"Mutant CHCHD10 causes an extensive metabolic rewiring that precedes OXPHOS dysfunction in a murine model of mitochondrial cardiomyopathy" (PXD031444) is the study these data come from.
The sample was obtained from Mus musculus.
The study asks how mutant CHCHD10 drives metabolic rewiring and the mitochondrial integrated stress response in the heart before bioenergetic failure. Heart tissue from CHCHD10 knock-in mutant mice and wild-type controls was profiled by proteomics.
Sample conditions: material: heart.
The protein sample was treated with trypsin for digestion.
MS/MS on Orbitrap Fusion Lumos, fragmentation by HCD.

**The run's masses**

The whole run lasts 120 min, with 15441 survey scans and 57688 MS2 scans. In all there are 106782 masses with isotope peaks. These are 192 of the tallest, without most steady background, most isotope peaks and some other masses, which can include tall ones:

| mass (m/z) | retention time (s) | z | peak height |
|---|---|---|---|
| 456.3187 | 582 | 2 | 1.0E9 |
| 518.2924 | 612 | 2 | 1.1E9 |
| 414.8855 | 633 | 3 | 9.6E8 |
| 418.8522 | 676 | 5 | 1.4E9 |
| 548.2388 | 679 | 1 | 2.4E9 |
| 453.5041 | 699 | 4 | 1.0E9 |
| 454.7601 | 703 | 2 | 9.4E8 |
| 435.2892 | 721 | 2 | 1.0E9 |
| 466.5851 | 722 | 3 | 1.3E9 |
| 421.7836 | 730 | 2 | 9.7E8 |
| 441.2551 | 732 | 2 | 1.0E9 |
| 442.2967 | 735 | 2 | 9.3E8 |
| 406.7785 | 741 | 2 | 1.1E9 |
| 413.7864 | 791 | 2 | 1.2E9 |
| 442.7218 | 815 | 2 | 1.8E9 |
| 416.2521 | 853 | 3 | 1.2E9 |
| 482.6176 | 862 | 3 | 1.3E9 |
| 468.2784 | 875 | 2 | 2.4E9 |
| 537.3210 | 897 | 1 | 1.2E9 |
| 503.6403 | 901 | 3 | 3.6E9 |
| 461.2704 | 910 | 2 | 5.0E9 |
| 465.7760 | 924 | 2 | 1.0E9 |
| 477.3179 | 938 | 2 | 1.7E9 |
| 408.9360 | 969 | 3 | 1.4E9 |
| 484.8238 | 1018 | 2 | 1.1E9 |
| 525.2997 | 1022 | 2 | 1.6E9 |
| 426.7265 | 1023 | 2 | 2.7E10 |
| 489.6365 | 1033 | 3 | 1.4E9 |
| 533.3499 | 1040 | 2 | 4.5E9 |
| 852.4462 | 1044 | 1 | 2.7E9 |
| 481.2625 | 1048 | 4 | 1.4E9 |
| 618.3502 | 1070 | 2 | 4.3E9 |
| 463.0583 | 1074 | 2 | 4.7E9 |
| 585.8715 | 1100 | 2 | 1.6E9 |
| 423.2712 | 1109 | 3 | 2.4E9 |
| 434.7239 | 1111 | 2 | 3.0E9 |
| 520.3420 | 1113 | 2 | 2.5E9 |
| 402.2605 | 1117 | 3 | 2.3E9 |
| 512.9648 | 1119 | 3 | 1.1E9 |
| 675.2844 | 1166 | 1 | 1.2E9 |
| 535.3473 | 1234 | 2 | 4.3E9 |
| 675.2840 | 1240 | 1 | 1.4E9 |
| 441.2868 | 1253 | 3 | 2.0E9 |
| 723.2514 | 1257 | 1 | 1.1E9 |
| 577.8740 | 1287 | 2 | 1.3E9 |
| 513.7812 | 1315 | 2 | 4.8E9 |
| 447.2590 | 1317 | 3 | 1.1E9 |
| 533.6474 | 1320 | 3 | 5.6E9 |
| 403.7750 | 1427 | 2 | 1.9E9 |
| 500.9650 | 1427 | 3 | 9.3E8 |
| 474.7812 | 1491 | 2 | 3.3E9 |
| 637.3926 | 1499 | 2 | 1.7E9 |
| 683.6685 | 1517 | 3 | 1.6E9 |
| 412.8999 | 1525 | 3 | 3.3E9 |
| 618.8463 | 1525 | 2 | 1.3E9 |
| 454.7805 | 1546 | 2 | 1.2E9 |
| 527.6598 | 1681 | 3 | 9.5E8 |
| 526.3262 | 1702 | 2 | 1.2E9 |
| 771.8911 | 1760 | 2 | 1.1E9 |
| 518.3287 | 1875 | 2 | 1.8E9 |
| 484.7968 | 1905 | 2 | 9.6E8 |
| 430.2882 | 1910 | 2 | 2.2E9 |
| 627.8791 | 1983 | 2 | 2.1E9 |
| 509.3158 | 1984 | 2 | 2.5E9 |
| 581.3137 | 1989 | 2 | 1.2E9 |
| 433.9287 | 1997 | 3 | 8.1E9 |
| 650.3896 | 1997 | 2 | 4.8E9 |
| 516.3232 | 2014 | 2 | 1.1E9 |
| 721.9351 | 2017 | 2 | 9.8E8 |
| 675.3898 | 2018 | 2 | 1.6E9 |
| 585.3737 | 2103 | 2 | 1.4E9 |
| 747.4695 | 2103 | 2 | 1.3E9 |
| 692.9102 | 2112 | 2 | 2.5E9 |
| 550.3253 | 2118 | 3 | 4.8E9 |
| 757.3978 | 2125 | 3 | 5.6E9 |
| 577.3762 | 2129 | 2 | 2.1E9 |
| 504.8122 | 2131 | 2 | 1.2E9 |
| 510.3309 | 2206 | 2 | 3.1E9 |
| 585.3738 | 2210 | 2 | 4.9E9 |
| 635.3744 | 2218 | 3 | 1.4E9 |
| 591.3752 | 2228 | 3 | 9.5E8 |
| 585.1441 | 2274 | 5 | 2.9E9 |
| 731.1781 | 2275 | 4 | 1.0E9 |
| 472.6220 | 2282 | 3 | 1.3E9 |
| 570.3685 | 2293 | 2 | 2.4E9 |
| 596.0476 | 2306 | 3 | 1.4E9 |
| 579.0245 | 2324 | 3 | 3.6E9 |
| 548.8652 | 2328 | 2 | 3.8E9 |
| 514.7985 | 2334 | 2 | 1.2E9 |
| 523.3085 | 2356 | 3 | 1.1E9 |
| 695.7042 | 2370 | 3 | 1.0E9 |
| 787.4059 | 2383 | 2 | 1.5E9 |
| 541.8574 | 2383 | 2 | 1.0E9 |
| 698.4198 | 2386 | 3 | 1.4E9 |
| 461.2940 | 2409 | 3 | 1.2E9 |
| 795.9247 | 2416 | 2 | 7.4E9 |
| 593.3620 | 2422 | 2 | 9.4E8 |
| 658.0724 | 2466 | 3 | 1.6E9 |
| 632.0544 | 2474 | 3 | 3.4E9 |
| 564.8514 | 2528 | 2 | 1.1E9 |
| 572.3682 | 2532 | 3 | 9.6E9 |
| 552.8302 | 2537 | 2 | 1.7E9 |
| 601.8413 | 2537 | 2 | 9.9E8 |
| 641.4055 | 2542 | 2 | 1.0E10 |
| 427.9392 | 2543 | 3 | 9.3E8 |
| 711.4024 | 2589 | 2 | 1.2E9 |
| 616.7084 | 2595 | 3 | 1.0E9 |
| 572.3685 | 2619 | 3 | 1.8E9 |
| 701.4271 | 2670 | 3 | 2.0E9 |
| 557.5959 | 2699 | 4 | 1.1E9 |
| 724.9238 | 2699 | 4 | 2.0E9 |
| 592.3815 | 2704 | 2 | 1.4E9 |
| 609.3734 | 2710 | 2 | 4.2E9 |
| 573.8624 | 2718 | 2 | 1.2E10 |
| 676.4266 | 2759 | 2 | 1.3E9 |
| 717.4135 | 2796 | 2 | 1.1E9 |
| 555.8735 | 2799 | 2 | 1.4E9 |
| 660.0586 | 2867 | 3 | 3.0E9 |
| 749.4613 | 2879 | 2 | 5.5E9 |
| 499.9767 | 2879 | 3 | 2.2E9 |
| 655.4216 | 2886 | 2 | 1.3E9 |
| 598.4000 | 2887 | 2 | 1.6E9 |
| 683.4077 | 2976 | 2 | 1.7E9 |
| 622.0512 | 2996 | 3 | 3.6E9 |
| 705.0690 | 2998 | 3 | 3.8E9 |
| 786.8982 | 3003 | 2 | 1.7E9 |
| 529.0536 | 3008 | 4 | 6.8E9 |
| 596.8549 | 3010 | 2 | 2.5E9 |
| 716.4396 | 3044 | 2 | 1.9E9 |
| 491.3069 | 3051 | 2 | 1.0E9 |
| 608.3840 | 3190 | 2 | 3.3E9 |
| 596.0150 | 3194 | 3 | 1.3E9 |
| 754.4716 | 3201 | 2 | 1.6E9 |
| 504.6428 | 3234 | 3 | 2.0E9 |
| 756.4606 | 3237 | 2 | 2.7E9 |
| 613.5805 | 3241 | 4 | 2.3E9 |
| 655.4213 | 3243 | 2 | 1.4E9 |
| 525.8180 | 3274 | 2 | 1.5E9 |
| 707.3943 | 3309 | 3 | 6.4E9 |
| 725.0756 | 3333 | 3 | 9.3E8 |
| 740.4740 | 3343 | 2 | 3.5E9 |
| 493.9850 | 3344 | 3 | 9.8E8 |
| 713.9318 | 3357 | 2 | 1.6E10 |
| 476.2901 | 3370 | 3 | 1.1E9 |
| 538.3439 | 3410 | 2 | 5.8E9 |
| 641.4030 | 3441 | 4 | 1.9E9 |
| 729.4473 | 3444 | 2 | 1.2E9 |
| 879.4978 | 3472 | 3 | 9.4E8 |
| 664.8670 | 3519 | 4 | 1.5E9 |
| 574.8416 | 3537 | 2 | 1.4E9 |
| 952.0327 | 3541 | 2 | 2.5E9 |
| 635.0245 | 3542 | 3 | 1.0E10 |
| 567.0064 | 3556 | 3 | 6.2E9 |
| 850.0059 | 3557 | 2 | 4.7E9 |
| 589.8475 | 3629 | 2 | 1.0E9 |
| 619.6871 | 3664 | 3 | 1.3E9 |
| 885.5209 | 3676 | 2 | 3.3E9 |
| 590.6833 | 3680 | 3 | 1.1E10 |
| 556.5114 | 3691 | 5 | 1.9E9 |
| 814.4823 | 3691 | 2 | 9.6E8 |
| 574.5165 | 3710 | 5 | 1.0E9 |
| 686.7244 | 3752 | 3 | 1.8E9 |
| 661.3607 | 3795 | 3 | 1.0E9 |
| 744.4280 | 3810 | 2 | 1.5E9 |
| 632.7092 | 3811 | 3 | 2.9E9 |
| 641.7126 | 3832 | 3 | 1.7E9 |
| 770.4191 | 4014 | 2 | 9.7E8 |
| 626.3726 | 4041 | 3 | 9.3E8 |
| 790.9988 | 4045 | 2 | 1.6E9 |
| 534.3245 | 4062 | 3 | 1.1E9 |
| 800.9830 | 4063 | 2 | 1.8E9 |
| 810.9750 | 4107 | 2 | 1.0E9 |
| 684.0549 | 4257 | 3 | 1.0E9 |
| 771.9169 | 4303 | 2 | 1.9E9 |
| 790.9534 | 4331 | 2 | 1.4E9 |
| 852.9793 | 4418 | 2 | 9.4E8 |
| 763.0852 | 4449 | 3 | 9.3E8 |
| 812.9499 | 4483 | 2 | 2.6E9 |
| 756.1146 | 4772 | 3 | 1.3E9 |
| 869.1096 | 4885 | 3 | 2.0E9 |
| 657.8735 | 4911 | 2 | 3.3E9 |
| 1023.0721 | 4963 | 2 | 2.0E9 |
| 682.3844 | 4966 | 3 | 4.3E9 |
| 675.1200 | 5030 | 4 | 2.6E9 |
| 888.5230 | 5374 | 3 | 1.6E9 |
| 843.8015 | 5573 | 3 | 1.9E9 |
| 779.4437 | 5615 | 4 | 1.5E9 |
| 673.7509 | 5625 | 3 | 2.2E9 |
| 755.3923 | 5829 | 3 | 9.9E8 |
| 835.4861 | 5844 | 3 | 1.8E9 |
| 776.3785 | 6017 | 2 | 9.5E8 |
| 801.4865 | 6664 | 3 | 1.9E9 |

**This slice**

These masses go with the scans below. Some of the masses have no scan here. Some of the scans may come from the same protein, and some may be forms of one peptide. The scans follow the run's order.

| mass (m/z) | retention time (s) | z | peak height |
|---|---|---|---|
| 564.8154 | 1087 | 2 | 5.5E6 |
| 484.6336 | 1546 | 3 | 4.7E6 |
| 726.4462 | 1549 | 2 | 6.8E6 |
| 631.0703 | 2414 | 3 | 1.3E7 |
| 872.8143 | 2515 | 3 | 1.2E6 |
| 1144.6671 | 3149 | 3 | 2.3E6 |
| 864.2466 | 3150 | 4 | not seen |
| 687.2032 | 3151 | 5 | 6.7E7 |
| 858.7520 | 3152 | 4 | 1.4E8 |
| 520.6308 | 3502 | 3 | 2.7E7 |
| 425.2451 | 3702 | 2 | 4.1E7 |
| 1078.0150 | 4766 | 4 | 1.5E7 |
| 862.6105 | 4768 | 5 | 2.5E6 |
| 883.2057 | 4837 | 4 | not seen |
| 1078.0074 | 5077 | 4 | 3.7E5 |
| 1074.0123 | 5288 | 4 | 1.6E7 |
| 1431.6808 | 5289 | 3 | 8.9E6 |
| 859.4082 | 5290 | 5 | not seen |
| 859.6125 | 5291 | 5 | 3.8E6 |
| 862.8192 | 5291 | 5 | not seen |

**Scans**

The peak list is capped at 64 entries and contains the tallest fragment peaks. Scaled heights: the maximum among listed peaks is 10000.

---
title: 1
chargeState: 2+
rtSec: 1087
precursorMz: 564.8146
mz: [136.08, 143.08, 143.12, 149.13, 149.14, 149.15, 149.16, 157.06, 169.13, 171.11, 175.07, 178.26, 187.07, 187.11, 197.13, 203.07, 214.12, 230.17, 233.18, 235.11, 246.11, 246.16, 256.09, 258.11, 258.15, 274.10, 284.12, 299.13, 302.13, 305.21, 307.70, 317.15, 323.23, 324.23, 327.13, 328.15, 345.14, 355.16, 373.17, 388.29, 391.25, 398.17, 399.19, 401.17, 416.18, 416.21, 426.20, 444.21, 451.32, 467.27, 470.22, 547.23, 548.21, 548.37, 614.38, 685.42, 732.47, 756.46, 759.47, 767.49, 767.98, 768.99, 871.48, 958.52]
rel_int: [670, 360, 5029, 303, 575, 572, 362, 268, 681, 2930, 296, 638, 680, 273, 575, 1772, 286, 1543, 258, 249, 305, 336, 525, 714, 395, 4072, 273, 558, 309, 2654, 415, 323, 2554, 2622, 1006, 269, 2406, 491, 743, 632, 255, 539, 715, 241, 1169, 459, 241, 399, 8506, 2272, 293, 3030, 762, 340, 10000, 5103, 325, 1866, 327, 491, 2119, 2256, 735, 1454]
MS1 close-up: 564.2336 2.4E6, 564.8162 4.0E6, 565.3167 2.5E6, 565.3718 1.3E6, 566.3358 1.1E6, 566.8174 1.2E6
Peak identities: y2 = 614.38, y1 = 451.32, y3 = 685.42, a2 = 143.12, int SDA = 274.10, b2 = 171.11, tag ion = 305.21, int SDAA = 345.14, y4 = 756.46, int SD = 203.07, y6 = 958.52, b4 = 373.17, y5 = 871.48, int DAA = 258.11, int DA = 187.07, immonium Y = 136.08, int SDA-H2O = 256.09, b4-H2O = 355.16, a5 = 416.21, b5 = 444.21, b3 = 258.15, int AA = 143.08, int VSD = 302.13, int SD-CO = 175.07, int VSD-H2O = 284.12, int VS = 187.11, int AY = 235.11, b5-H2O = 426.20
Sequences that fit:
#1 AVSDAAYK[TMTpro] | 99%
From: Myomesin-1 (Myom1, Q62234)

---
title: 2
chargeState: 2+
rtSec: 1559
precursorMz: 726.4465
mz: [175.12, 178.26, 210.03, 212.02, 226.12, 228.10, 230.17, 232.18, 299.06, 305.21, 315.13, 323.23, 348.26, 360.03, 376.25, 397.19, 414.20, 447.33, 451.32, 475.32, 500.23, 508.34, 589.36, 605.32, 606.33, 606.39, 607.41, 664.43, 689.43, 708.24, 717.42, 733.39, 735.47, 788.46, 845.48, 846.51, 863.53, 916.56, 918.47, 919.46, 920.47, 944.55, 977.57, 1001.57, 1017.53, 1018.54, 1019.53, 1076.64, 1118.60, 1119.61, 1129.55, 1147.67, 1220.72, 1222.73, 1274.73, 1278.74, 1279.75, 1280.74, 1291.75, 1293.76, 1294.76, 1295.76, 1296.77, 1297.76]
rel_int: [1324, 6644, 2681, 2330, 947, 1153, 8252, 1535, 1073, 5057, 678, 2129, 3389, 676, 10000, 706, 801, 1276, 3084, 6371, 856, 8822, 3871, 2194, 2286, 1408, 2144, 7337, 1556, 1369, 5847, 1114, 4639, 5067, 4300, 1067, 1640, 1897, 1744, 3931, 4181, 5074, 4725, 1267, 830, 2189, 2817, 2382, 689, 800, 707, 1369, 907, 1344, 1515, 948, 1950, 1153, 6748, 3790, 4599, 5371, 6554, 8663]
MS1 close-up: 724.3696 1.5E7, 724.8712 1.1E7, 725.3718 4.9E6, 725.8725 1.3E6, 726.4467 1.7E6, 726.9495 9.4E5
Peak identities: b1 = 376.25, y2 = 508.34, y4 = 664.43, b2 = 475.32, b4 = 717.42, b7 = 944.55, b5 = 788.46, tag ion = 305.21, y7 = 977.57, y5 = 735.47, b6 = 845.48, b3 = 589.36, a1 = 348.26, y1 = 451.32, y8 = 1076.64, y3 = 607.41, a7 = 916.56, y6 = 863.53, a4 = 689.43, a2 = 447.33, b8 = 1001.57, y6-NH3 = 846.51
Sequences that fit:
#1 [TMTpro]-AVNQAGVGK[TMTpro] | 99%
From: Myomesin-1 (Myom1, Q62234)

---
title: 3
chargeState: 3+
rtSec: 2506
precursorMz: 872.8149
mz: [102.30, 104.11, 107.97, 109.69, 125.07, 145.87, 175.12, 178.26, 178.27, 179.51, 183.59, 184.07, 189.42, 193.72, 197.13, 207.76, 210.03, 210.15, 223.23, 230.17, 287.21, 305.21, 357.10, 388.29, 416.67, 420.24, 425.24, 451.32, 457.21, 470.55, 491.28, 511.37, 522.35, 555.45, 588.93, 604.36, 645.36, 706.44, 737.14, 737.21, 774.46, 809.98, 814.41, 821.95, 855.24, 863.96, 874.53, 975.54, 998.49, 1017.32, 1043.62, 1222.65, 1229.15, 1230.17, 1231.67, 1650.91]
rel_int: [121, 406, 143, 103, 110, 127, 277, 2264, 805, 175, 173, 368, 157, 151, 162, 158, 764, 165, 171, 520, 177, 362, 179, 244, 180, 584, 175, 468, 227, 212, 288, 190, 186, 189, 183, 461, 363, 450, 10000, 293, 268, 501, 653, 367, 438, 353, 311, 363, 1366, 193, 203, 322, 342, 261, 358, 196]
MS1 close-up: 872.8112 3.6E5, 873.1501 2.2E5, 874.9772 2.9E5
Peak identities: y10 = 998.49, y8 = 814.41, b1 = 420.24, b10^2+ = 809.98, b3 = 604.36, b7 = 975.54, tag ion = 305.21, b2 = 491.28, y1 = 175.12, b5 = 774.46
Sequences that fit:
#1 [TMTpro]-DALLGSNPNK[TMTpro]PSPPSSPSSR | 90%
From: Myomesin-1 (Myom1, Q62234)

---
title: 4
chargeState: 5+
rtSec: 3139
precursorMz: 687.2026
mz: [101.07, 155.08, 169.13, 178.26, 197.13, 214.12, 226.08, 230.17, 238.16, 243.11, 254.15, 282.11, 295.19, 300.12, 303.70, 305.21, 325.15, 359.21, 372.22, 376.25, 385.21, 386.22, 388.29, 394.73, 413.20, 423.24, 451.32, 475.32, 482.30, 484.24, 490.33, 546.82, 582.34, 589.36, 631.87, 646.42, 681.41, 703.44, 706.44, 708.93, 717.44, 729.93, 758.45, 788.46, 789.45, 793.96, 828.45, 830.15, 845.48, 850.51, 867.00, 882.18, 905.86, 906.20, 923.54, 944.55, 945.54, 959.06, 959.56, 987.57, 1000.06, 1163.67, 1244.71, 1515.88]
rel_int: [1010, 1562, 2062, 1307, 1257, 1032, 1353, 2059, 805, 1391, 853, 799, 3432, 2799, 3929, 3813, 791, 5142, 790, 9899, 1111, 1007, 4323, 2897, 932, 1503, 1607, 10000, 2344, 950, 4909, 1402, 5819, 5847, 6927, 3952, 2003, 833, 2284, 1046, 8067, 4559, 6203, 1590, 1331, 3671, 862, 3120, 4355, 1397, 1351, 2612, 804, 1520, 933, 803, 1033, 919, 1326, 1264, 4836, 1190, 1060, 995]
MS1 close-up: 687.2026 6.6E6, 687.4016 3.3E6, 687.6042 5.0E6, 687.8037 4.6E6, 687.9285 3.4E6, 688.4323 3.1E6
Compared with scan 2, the neutral mass is about 1980.10 Da heavier. Recurring here: scan 2's b1, b2, b3, b5, b6, b7 and y1.
Peak identities: b2 = 475.32, b1 = 376.25, b9^2+ = 717.44, y9^2+ = 631.87, y12^2+ = 758.45, b3 = 589.36, y8^2+ = 582.34, int GK[TMTpro] = 490.33, y17^2+ = 1000.06, y11^2+ = 729.93, b6 = 845.48, int GVGK[TMTpro] = 646.42, tag ion = 305.21, y13^2+ = 793.96, y19^3+ = 830.15, int PSD = 300.12, y21^3+ = 882.18, y6^2+ = 482.30, y4 = 706.44, int PV-CO = 169.13, y10^2+ = 681.41, y1 = 451.32, b5 = 788.46, int GP = 155.08, y22^3+ M+1 = 906.20, y7^2+ = 546.82, y14^2+ = 850.51, int NQ = 243.11, b12^2+ = 867.00, b14^2+ M+1 = 959.56, b15^2+ = 987.57, int PV = 197.13, y8 = 1163.67, b9-NH3^2+ = 708.93, int VN = 214.12, immonium Q = 101.07, y12 = 1515.88, int PSDLA = 484.24, b13^2+ = 923.54, int PSDL = 413.20, b14^2+ = 959.06, b6-NH3 = 828.45, int GPV = 254.15, y22^3+ = 905.86, b7 = 944.55, int PSD-H2O = 282.11
Sequences that fit:
#1 [TMTpro]-AVNQAGVGK[TMTpro]PSDLAGPVVAETRPGTK[TMTpro] | 99%
From: Myomesin-1 (Myom1, Q62234)

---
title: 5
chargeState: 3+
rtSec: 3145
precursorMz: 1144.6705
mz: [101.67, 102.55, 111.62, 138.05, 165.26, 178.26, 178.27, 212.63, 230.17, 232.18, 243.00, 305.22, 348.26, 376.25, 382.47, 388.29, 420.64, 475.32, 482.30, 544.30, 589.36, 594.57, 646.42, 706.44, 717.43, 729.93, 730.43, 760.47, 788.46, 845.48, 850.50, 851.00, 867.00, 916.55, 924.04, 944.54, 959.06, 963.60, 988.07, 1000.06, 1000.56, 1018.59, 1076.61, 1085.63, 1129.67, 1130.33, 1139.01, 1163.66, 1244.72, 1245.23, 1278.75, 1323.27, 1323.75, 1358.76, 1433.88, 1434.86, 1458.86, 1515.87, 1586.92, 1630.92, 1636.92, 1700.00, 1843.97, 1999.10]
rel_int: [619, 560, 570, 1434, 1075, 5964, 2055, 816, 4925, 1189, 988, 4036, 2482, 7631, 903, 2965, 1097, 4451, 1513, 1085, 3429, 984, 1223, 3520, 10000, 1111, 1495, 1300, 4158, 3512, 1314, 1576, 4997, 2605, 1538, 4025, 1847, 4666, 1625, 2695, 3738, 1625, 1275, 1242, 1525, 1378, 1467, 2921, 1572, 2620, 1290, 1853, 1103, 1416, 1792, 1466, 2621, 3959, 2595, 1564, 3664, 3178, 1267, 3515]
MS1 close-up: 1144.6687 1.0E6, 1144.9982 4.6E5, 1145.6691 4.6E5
The same neutral mass as scan 4, in a different charge state and at about the same time. Shared peaks include scan 4's b14^2+, y4, y6^2+, y8, y11^2+, y12, y14^2+ and y17^2+.
Peak identities: b4 = 717.43, b1 = 376.25, b12^2+ = 867.00, y6 = 963.60, b2 = 475.32, b5 = 788.46, tag ion = 305.22, b7 = 944.54, y12 = 1515.87, y17^2+ M+1 = 1000.56, y4 = 706.44, y17 = 1999.10, b6 = 845.48, b3 = 589.36, y14 = 1700.00, y8 = 1163.66, y17^2+ = 1000.06, y11 = 1458.86, y19^2+ M+1 = 1245.23, a7 = 916.55, y13 = 1586.92, a1 = 348.26, b14^2+ = 959.06, b9 = 1433.88, y14^2+ M+1 = 851.00, y19^2+ = 1244.72, y6^2+ = 482.30, y11^2+ M+1 = 730.43, prec-NH3^3+ = 1139.01, y14^2+ = 850.50, a5 = 760.47, b17-H2O^2+ = 1076.61, b17^2+ = 1085.63, int GVGK[TMTpro] = 646.42, y11^2+ = 729.93
Sequences that fit:
#1 [TMTpro]-AVNQAGVGK[TMTpro]PSDLAGPVVAETRPGTK[TMTpro] | 99%
From: Myomesin-1 (Myom1, Q62234)

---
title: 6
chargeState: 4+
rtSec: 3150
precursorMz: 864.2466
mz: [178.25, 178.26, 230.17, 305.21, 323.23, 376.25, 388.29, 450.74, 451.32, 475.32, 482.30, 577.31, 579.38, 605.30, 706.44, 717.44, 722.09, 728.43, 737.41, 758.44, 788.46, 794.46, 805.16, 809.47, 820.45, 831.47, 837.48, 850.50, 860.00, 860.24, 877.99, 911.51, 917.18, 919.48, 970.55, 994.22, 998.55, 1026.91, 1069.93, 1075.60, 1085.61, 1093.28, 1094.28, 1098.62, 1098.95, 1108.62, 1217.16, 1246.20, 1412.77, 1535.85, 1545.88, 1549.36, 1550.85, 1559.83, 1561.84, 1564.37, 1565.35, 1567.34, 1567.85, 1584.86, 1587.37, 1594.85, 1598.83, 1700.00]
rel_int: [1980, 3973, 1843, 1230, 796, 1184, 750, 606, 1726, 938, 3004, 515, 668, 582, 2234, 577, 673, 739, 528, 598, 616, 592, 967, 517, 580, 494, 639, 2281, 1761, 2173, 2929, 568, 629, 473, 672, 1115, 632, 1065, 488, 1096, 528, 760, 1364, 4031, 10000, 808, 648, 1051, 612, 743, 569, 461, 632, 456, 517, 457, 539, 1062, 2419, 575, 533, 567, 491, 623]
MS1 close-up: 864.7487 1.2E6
Peak identities: y6^2+ = 482.30, b12^2+ = 877.99, y14^2+ = 850.50, y4 = 706.44, prec-NH3^4+ M+1 = 860.24, prec-NH3^4+ = 860.00, y1 = 451.32, tag ion = 305.21, b1 = 376.25, y7-NH3 = 1075.60, y25^3+ = 1026.91, b20^2+ = 1246.20, b2 = 475.32, y19^3+ = 837.48, b15^2+ = 998.55, y14 = 1700.00, b5 = 788.46, y12^2+ = 758.44, b9^2+ = 717.44
Sequences that fit:
#1 [TMTpro]-AVNQAGVGK[TMTpro]PSDLAGPVVAETRPGTK[TMTpro], carrying a sodium ion in place of a proton (+21.982 Da) at an undetermined site | 40%
From: Myomesin-1 (Myom1, Q62234), if the peptide is right

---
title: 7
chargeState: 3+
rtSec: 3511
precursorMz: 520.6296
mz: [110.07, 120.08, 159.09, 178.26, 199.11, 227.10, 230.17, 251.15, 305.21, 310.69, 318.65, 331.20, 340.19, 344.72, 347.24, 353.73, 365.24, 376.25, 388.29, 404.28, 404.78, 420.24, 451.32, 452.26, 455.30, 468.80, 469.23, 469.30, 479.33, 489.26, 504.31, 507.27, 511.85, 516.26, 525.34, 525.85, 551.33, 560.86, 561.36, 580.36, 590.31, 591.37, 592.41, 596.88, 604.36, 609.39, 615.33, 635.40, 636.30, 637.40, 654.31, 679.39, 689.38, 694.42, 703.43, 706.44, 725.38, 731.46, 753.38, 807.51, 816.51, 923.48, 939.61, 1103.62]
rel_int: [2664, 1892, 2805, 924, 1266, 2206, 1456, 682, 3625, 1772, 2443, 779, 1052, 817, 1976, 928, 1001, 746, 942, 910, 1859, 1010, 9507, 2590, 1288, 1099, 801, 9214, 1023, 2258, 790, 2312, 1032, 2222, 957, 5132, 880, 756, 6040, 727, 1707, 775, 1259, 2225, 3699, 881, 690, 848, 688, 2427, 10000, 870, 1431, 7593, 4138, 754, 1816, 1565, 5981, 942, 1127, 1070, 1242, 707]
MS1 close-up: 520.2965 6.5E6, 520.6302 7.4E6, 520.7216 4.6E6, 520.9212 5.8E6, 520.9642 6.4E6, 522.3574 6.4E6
Peak identities: b3 = 654.31, y1 = 451.32, y3 = 694.42, b4 = 753.38, tag ion = 305.21, immonium W = 159.09, y2 = 637.40, b2 = 507.27, b2-H2O = 489.26, a4 = 725.38, y2-NH3^2+ = 310.69, b3-CH4SO = 590.31, b4-CH4SO = 689.38, b6 = 923.48, b1 = 420.24, y4 = 807.51, b3-H2O = 636.30
Sequences that fit:
#1 [TMTpro]-DSM[Oxidation]VLGWK[TMTpro] | 99%
From: Myomesin-1 (Myom1, Q62234)
Likely interfering peptide: [TMTpro]-VAEVLQVPPM[Oxidation]R, charge 3, m/z 520.30; its peaks: y4 = 516.26, b3 = 604.36, y5 = 615.33, b4 = 703.43, b5 = 816.51

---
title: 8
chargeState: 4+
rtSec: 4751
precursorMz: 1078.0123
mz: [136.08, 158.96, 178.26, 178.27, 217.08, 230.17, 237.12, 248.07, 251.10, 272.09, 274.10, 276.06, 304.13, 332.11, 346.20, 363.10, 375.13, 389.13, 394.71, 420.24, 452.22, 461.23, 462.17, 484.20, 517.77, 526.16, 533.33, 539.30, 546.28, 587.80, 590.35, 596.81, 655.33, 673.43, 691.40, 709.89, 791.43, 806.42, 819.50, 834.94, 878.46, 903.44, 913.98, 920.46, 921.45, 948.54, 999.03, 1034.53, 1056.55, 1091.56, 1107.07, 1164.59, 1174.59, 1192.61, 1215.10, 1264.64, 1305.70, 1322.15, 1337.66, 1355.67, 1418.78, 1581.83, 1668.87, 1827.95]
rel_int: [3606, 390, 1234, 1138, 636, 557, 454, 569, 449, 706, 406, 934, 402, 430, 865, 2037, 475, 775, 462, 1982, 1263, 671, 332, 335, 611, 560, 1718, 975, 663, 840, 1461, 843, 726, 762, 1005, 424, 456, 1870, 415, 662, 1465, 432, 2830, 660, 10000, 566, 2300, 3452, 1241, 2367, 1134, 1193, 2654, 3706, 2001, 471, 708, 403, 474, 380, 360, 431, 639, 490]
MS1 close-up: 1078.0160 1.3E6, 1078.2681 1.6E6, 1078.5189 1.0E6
Peak identities: b6 = 921.45, b9 = 1192.61, immonium Y = 136.08, b7 = 1034.53, b9-H2O = 1174.59, b8 = 1091.56, int SC[Carbamidomethyl]D = 363.10, b1 = 420.24, b5 = 806.42, b2 = 533.33, b3 = 590.35, b4 = 691.40, int C[Carbamidomethyl]D = 276.06, int GTDD = 389.13, y8-CH4SO = 1305.70, y11-CH4SO = 1668.87, int TD = 217.08, int SC[Carbamidomethyl] = 248.07, y5-CH4SO = 948.54, int YSC[Carbamidomethyl]D = 526.16, int C[Carbamidomethyl]DV = 375.13, b10-H2O = 1337.66, int YS = 251.10, b6-H2O = 903.44, int TDD = 332.11, y4-CH4SO = 819.50, int GTD = 274.10, b10 = 1355.67, y9-CH4SO = 1418.78, int SC[Carbamidomethyl]DV = 462.17
Sequences that fit:
#1 [TMTpro]-DLGTDDLGTYSC[Carbamidomethyl]DVTDTDGIASSYLIDEEEM[Oxidation]K[TMTpro]R | 90%
From: Myomesin-1 (Myom1, Q62234)

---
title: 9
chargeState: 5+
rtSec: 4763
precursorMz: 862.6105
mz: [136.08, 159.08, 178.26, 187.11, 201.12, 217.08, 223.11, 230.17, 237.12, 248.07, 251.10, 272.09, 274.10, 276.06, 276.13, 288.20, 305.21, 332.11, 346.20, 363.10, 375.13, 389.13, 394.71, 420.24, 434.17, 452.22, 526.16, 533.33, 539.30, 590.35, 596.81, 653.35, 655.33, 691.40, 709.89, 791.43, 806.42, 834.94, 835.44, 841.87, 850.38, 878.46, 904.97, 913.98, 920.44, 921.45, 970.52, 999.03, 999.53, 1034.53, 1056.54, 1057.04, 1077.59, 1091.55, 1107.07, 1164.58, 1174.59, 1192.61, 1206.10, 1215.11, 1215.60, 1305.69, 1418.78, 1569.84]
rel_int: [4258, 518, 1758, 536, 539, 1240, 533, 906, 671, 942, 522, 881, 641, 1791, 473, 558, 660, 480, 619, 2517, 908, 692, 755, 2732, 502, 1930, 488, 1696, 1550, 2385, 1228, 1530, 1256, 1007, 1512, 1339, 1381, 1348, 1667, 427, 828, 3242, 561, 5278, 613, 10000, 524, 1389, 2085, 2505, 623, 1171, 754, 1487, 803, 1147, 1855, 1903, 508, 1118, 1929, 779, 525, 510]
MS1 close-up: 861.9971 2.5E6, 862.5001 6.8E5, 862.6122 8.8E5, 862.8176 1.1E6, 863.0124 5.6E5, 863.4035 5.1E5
Same neutral mass as scan 8, in a different charge state and at about the same time. The peaks in common include that scan's b2, b3, b4, b5, b6, b7, b8 and b9.
Peak identities: b6 = 921.45, immonium Y = 136.08, b1 = 420.24, int SC[Carbamidomethyl]D = 363.10, b7 = 1034.53, b3 = 590.35, b9 = 1192.61, b9-H2O = 1174.59, b2 = 533.33, b8 = 1091.55, b5 = 806.42, b4 = 691.40, int C[Carbamidomethyl]DV = 375.13, y6-CH4SO = 1077.59, int GTDD = 389.13, tag ion = 305.21, int GTD = 274.10, y9-CH4SO = 1418.78, int YSC[Carbamidomethyl]D = 526.16, int TDD = 332.11
Sequences that fit:
#1 [TMTpro]-DLGTDDLGTYSC[Carbamidomethyl]DVTDTDGIASSYLIDEEEM[Oxidation]K[TMTpro]R | 90%
From: Myomesin-1 (Myom1, Q62234)

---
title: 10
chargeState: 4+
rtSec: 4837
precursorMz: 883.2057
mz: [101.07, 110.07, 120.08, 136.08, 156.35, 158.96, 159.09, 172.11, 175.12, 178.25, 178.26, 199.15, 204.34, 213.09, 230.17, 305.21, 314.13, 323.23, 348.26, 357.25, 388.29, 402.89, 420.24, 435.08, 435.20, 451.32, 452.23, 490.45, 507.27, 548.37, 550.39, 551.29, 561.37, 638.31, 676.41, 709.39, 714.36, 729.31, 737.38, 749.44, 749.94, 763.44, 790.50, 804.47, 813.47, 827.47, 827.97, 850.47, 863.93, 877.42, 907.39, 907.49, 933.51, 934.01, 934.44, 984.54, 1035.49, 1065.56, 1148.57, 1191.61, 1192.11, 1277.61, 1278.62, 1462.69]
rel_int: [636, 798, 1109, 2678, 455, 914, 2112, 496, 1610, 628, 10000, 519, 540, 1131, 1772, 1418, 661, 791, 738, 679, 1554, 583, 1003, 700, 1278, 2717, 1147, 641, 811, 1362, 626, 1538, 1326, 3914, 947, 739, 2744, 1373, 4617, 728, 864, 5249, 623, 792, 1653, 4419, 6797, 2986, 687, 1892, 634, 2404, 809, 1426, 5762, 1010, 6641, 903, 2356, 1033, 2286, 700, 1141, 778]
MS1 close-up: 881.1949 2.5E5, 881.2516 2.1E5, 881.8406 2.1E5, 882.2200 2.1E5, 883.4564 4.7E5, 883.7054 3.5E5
Peak identities: b9^2+ M+1 = 827.97, y8 = 1035.49, y7 = 934.44, b8^2+ = 763.44, b4 = 737.38, b9^2+ = 827.47, b3 = 638.31, b5 = 850.47, y5 = 714.36, immonium Y = 136.08, b6 = 907.49, y9 = 1148.57, b17^2+ M+1 = 1192.11, immonium W = 159.09, y6 = 877.42, y1 = 175.12, y4 = 551.29, b11^2+ M+1 = 934.01, tag ion = 305.21, int K[TMTpro]Q = 561.37, y3-NH3 = 435.20, y3 = 452.23, int PD = 213.09, b17^2+ = 1191.61, b1 = 420.24, int GWK[TMTpro] = 676.41, b2 = 507.27, b11^2+ = 933.51, int GWK[TMTpro]Q = 804.47, y13 = 1462.69, a4 = 709.39, y10 = 1277.61, int PDT = 314.13, immonium Q = 101.07
Sequences that fit:
#1 [TMTpro]-DSMVLGWK[TMTpro]QPDTTGGAEITGYYVNYR | 99%
From: Myomesin-1 (Myom1, Q62234)

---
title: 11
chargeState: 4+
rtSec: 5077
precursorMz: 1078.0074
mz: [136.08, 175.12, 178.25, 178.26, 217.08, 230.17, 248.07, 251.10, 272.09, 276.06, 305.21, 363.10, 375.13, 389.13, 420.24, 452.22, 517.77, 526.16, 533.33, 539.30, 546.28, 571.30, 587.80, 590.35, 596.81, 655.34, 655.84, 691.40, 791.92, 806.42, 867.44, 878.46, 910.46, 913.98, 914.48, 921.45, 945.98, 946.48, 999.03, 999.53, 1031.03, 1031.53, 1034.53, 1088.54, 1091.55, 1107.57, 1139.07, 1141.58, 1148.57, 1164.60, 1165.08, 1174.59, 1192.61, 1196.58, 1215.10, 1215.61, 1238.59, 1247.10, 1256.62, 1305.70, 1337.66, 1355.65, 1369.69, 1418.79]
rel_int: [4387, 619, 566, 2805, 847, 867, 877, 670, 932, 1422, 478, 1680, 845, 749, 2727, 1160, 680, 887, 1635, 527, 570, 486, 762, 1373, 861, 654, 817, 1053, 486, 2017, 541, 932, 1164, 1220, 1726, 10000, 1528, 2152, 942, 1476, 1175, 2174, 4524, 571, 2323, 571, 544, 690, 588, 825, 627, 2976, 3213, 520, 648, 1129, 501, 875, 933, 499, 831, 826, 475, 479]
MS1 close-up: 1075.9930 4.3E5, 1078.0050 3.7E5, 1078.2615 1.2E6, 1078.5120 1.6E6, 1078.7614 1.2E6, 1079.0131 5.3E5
The same neutral mass as scan 9, in a different charge state, but 5 min later. The peaks in common include that scan's b2, b3, b4, b5, b6, b7, b8 and b9.
Peak identities: b6 = 921.45, b7 = 1034.53, immonium Y = 136.08, b9 = 1192.61, b9-H2O = 1174.59, b1 = 420.24, b8 = 1091.55, y15^2+ M+1 = 1031.53, y13^2+ M+1 = 946.48, b5 = 806.42, y13-CH4SO^2+ M+1 = 914.48, int SC[Carbamidomethyl]D = 363.10, b2 = 533.33, y13^2+ = 945.98, y15-CH4SO^2+ M+1 = 999.53, int C[Carbamidomethyl]D = 276.06, b3 = 590.35, y13-CH4SO^2+ = 913.98, y15^2+ = 1031.03, y12^2+ = 910.46, y19-CH4SO^2+ M+1 = 1215.61, b4 = 691.40, y15-CH4SO^2+ = 999.03, y7 = 1256.62, y12-CH4SO^2+ = 878.46, int YSC[Carbamidomethyl]D = 526.16, int SC[Carbamidomethyl] = 248.07, y19^2+ = 1247.10, int TD = 217.08, int C[Carbamidomethyl]DV = 375.13, b10-H2O = 1337.66, int GTDD = 389.13, y6 = 1141.58, int YS = 251.10, y19-CH4SO^2+ = 1215.10, y1 = 175.12, y16^2+ = 1088.54, y17^2+ = 1139.07, y6-CH4SO^2+ = 539.30, y18^2+ = 1196.58, y7-H2O = 1238.59, y8-CH4SO = 1305.70, y6^2+ = 571.30, y9-CH4SO = 1418.79, tag ion = 305.21, y8 = 1369.69
Sequences that fit:
#1 [TMTpro]-DLGTDDLGTYSC[Carbamidomethyl]DVTDTDGIASSYLIDEEEM[Oxidation]K[TMTpro]R | 99%
From: Myomesin-1 (Myom1, Q62234)

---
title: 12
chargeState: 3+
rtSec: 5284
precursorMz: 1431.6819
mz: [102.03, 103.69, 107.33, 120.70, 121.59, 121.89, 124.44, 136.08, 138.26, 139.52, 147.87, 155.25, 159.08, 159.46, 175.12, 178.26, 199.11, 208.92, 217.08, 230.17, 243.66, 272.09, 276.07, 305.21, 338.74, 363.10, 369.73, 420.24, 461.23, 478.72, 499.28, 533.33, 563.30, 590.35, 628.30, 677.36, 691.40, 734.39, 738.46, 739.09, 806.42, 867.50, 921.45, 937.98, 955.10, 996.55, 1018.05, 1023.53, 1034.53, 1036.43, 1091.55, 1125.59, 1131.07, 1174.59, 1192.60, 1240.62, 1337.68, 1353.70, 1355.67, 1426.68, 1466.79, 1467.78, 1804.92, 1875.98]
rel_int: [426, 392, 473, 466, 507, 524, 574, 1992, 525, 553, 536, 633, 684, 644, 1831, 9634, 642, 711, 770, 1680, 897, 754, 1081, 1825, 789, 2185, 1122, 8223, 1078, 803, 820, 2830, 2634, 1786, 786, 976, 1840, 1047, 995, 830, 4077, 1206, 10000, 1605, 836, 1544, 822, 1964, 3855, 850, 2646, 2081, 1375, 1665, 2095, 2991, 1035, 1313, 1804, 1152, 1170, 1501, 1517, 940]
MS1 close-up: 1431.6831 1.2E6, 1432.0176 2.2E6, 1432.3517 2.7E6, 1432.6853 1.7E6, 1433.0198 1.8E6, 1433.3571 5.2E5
Against scan 11, this peptide measures about 15.98 Da lighter. Shared peaks include scan 11's b3, b4, b5, b6, b7, b8, b9 and y1. Shifted by that mass, divided by the ion's charge: that scan's y6 to 1125.59, y6^2+ to 563.30, y7 to 1240.62, y8 to 1353.70, y13^2+ to 937.98.
Peak identities: b6 = 921.45, b1 = 420.24, b5 = 806.42, b7 = 1034.53, y7 = 1240.62, b2 = 533.33, b8 = 1091.55, y6^2+ = 563.30, int SC[Carbamidomethyl]D = 363.10, b9 = 1192.60, y6 = 1125.59, immonium Y = 136.08, b4 = 691.40, y1 = 175.12, tag ion = 305.21, b10 = 1355.67, b3 = 590.35, b9-H2O = 1174.59, y13^2+ = 937.98, y5 = 996.55, y9 M+1 = 1467.78, y17^2+ = 1131.07, y8 = 1353.70, y4 = 867.50, y9 = 1466.79, y3^2+ = 369.73, int C[Carbamidomethyl]D = 276.07, y3 = 738.46, y8^2+ = 677.36, int TD = 217.08, int GT = 159.08
Sequences that fit:
#1 [TMTpro]-DLGTDDLGTYSC[Carbamidomethyl]DVTDTDGIASSYLIDEEEMK[TMTpro]R | 99%
From: Myomesin-1 (Myom1, Q62234)

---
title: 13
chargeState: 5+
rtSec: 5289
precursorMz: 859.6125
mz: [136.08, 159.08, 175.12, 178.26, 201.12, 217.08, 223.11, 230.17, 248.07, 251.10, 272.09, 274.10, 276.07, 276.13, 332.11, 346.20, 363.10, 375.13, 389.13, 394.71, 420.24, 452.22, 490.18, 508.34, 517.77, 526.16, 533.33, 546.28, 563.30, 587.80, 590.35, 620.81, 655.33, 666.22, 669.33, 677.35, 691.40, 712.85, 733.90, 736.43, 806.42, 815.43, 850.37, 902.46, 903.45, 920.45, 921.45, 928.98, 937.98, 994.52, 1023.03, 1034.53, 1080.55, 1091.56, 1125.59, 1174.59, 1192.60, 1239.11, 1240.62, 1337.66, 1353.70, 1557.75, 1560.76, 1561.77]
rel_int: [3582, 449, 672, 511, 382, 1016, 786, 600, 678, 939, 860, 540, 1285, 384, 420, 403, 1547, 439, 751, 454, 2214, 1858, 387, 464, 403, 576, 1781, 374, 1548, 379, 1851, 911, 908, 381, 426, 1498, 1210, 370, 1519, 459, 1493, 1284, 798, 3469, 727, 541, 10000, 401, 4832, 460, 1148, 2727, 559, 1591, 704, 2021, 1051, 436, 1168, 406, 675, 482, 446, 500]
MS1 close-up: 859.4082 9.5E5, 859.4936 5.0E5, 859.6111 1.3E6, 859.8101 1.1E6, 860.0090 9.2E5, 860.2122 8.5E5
Peak identities: b6 = 921.45, y13^2+ = 937.98, immonium Y = 136.08, y12^2+ = 902.46, b7 = 1034.53, b1 = 420.24, b9-H2O = 1174.59, b3 = 590.35, b2 = 533.33, b8 = 1091.56, y6^2+ = 563.30, int SC[Carbamidomethyl]D = 363.10, y9^2+ = 733.90, y8^2+ = 677.35, b5 = 806.42, int C[Carbamidomethyl]D = 276.07, y10^2+ = 815.43, b4 = 691.40, y7 = 1240.62, y15^2+ = 1023.03, b9 = 1192.60, int TD = 217.08, int YS = 251.10, y7^2+ = 620.81, int YS-CO = 223.11, int GTDD = 389.13, y6 = 1125.59, int SC[Carbamidomethyl] = 248.07, y8 = 1353.70, y1 = 175.12, int YSC[Carbamidomethyl]D = 526.16, y16^2+ = 1080.55, int GTD = 274.10, y14^2+ = 994.52, int GT = 159.08, int C[Carbamidomethyl]DV = 375.13, y19^2+ = 1239.11, int TDD = 332.11, b10-H2O = 1337.66, int VT = 201.12
Sequences that fit:
#1 [TMTpro]-DLGTDDLGTYSC[Carbamidomethyl]DVTDTDGIASSYLIDEEEMK[TMTpro]R isolated at M+1 | 99%
From: Myomesin-1 (Myom1, Q62234)

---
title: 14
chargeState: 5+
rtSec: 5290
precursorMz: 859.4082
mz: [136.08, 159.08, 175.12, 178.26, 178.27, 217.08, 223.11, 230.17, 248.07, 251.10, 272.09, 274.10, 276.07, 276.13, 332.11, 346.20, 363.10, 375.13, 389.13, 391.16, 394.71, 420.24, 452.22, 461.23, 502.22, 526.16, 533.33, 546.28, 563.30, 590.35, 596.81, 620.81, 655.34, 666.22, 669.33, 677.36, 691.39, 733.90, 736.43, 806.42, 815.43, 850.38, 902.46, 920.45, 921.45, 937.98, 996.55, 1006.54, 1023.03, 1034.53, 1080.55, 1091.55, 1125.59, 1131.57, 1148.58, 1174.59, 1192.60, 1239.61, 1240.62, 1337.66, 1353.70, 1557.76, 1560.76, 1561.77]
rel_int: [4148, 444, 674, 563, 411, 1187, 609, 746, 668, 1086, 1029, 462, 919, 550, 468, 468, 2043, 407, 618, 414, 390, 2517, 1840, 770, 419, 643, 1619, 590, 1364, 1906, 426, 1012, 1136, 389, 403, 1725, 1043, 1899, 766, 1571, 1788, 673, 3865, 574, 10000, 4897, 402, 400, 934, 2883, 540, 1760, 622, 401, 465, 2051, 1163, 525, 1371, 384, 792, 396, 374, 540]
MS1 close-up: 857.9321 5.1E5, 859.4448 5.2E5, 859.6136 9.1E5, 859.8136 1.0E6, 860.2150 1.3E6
The same neutral mass as scan 12, in a different charge state and at about the same time. Shared peaks include that scan's y1, y5, y6, y6^2+, y7, y8, y8^2+ and y13^2+.
Peak identities: b6 = 921.45, y13^2+ = 937.98, immonium Y = 136.08, y12^2+ = 902.46, b7 = 1034.53, b1 = 420.24, b9-H2O = 1174.59, int SC[Carbamidomethyl]D = 363.10, b3 = 590.35, y9^2+ = 733.90, y10^2+ = 815.43, b8 = 1091.55, y8^2+ = 677.36, b2 = 533.33, b5 = 806.42, y7 = 1240.62, y6^2+ = 563.30, int TD = 217.08, b9 = 1192.60, int YS = 251.10, b4 = 691.39, y7^2+ = 620.81, y15^2+ = 1023.03, int C[Carbamidomethyl]D = 276.07, y8 = 1353.70, y1 = 175.12, int SC[Carbamidomethyl] = 248.07, int YSC[Carbamidomethyl]D = 526.16, y6 = 1125.59, int GTDD = 389.13, int YS-CO = 223.11, y16^2+ = 1080.55, int TDD = 332.11, int GTD = 274.10, int GT = 159.08, int C[Carbamidomethyl]DV = 375.13, y5 = 996.55, a7 = 1006.54, b10-H2O = 1337.66
Sequences that fit:
#1 [TMTpro]-DLGTDDLGTYSC[Carbamidomethyl]DVTDTDGIASSYLIDEEEMK[TMTpro]R | 99%
From: Myomesin-1 (Myom1, Q62234)

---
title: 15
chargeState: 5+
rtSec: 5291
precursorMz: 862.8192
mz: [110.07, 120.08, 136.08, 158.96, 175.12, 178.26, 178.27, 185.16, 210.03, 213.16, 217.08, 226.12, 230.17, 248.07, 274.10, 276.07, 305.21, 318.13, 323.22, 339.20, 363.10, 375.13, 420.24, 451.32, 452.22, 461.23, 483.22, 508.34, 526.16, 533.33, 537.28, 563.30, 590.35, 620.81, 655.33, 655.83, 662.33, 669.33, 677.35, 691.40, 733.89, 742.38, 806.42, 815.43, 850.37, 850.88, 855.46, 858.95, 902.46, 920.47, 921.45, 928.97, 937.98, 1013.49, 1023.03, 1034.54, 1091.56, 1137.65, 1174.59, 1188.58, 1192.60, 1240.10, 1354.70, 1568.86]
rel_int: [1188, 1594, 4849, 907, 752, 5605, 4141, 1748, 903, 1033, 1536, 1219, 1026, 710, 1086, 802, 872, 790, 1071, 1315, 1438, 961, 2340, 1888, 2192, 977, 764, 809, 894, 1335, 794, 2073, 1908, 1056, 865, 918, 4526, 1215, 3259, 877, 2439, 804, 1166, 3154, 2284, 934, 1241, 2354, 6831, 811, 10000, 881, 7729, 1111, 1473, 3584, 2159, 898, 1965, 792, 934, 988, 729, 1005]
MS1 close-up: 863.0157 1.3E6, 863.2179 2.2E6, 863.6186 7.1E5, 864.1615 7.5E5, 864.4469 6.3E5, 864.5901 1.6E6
Peak identities: b6 = 921.45, immonium Y = 136.08, b7 = 1034.54, b1 = 420.24, b8 = 1091.56, b9-H2O = 1174.59, b3 = 590.35, int SC[Carbamidomethyl]D = 363.10, b2 = 533.33, b5 = 806.42, int GTD = 274.10, int C[Carbamidomethyl]DV = 375.13, b9 = 1192.60, int YSC[Carbamidomethyl]D = 526.16, b4 = 691.40, tag ion = 305.21, int TDT = 318.13, y1 = 175.12
Sequences that fit:
#1 [TMTpro]-DLGTDDLGTYSC[Carbamidomethyl]DVTDTDGIASSYLIDEEEM[Oxidation]K[TMTpro]R isolated at M+1 | 90%
From: Myomesin-1 (Myom1, Q62234)

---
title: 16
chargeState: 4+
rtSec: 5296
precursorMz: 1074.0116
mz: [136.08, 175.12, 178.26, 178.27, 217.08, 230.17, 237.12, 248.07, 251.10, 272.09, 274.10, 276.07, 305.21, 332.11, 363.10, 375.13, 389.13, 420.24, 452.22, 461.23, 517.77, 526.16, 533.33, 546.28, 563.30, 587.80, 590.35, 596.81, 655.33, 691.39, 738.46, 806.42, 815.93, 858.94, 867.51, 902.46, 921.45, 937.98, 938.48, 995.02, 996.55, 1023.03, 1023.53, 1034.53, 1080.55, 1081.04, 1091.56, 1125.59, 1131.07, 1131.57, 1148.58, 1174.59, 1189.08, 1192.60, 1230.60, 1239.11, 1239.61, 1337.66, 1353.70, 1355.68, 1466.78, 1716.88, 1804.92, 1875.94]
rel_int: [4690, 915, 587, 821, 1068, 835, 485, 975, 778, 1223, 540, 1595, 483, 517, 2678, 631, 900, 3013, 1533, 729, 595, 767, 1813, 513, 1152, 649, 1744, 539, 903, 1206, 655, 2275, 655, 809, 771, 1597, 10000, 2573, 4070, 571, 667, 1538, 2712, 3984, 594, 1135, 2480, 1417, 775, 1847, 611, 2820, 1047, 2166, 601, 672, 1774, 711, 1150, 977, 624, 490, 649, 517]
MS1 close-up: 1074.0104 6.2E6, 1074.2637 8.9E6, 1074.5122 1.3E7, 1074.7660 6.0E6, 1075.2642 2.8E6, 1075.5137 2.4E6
The same neutral mass as scan 12, at another charge and at about the same time. The peaks in common include that scan's y4, y5, y6, y6^2+, y8, y9, y13^2+ and y17^2+.
Peak identities: b6 = 921.45, immonium Y = 136.08, y13^2+ M+1 = 938.48, b7 = 1034.53, b1 = 420.24, b9-H2O = 1174.59, y15^2+ M+1 = 1023.53, int SC[Carbamidomethyl]D = 363.10, y13^2+ = 937.98, b8 = 1091.56, b5 = 806.42, b9 = 1192.60, y17^2+ M+1 = 1131.57, b2 = 533.33, y19^2+ M+1 = 1239.61, b3 = 590.35, y12^2+ = 902.46, int C[Carbamidomethyl]D = 276.07, y15^2+ = 1023.03, y6 = 1125.59, b4 = 691.39, y6^2+ = 563.30, y8 = 1353.70, y16^2+ M+1 = 1081.04, int TD = 217.08, int SC[Carbamidomethyl] = 248.07, y1 = 175.12, int GTDD = 389.13, y11^2+ = 858.94, int YS = 251.10, y17^2+ = 1131.07, y4 = 867.51, int YSC[Carbamidomethyl]D = 526.16, b10-H2O = 1337.66, y19^2+ = 1239.11, y5 = 996.55, y3 = 738.46, int C[Carbamidomethyl]DV = 375.13, y9 = 1466.78, y19-NH3^2+ = 1230.60, y16^2+ = 1080.55, int GTD = 274.10, int TDD = 332.11, y11 = 1716.88, tag ion = 305.21
Sequences that fit:
#1 [TMTpro]-DLGTDDLGTYSC[Carbamidomethyl]DVTDTDGIASSYLIDEEEMK[TMTpro]R | 99%
From: Myomesin-1 (Myom1, Q62234)

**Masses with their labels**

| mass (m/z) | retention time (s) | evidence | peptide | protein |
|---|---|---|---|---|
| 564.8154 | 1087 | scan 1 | AVSDAAYK[TMTpro] | Myom1 |
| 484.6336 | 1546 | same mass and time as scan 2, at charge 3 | [TMTpro]-AVNQAGVGK[TMTpro] | Myom1 |
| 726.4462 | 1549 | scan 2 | [TMTpro]-AVNQAGVGK[TMTpro] | Myom1 |
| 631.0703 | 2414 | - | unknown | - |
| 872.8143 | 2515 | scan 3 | [TMTpro]-DALLGSNPNK[TMTpro]PSPPSSPSSR | Myom1 |
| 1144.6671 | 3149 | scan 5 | [TMTpro]-AVNQAGVGK[TMTpro]PSDLAGPVVAETRPGTK[TMTpro] | Myom1 |
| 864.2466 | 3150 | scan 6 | [TMTpro]-AVNQAGVGK[TMTpro]PSDLAGPVVAETRPGTK[TMTpro] and a sodium ion in place of a proton (+21.982 Da), position not fixed by the fragments (only a guess) | Myom1, if the peptide is right |
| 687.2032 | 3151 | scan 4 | [TMTpro]-AVNQAGVGK[TMTpro]PSDLAGPVVAETRPGTK[TMTpro] | Myom1 |
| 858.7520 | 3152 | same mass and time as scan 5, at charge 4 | [TMTpro]-AVNQAGVGK[TMTpro]PSDLAGPVVAETRPGTK[TMTpro] | Myom1 |
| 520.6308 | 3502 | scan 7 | [TMTpro]-DSM[Oxidation]VLGWK[TMTpro] | Myom1 |
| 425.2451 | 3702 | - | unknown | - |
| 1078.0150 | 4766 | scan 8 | [TMTpro]-DLGTDDLGTYSC[Carbamidomethyl]DVTDTDGIASSYLIDEEEM[Oxidation]K[TMTpro]R | Myom1 |
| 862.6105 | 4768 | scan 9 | [TMTpro]-DLGTDDLGTYSC[Carbamidomethyl]DVTDTDGIASSYLIDEEEM[Oxidation]K[TMTpro]R | Myom1 |
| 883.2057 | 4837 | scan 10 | [TMTpro]-DSMVLGWK[TMTpro]QPDTTGGAEITGYYVNYR | Myom1 |
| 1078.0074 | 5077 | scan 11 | [TMTpro]-DLGTDDLGTYSC[Carbamidomethyl]DVTDTDGIASSYLIDEEEM[Oxidation]K[TMTpro]R | Myom1 |
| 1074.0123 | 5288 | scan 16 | [TMTpro]-DLGTDDLGTYSC[Carbamidomethyl]DVTDTDGIASSYLIDEEEMK[TMTpro]R | Myom1 |
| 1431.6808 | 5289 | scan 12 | [TMTpro]-DLGTDDLGTYSC[Carbamidomethyl]DVTDTDGIASSYLIDEEEMK[TMTpro]R | Myom1 |
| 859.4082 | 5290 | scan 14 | [TMTpro]-DLGTDDLGTYSC[Carbamidomethyl]DVTDTDGIASSYLIDEEEMK[TMTpro]R | Myom1 |
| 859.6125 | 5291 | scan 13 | [TMTpro]-DLGTDDLGTYSC[Carbamidomethyl]DVTDTDGIASSYLIDEEEMK[TMTpro]R isolated at M+1 | Myom1 |
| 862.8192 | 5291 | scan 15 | [TMTpro]-DLGTDDLGTYSC[Carbamidomethyl]DVTDTDGIASSYLIDEEEM[Oxidation]K[TMTpro]R isolated at M+1 | Myom1 |

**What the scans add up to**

- Scans 1, 2, 3, 4, 5, 7, 8, 9, 10, 11, 12, 13, 14, 15 and 16: 7 peptides of Myomesin-1 (Myom1, Q62234). These scans cover residues 852-871, 930-955, 972-979, 1099-1124 and 1181-1213 of its 1667 residues. Scan 6 may belong here too.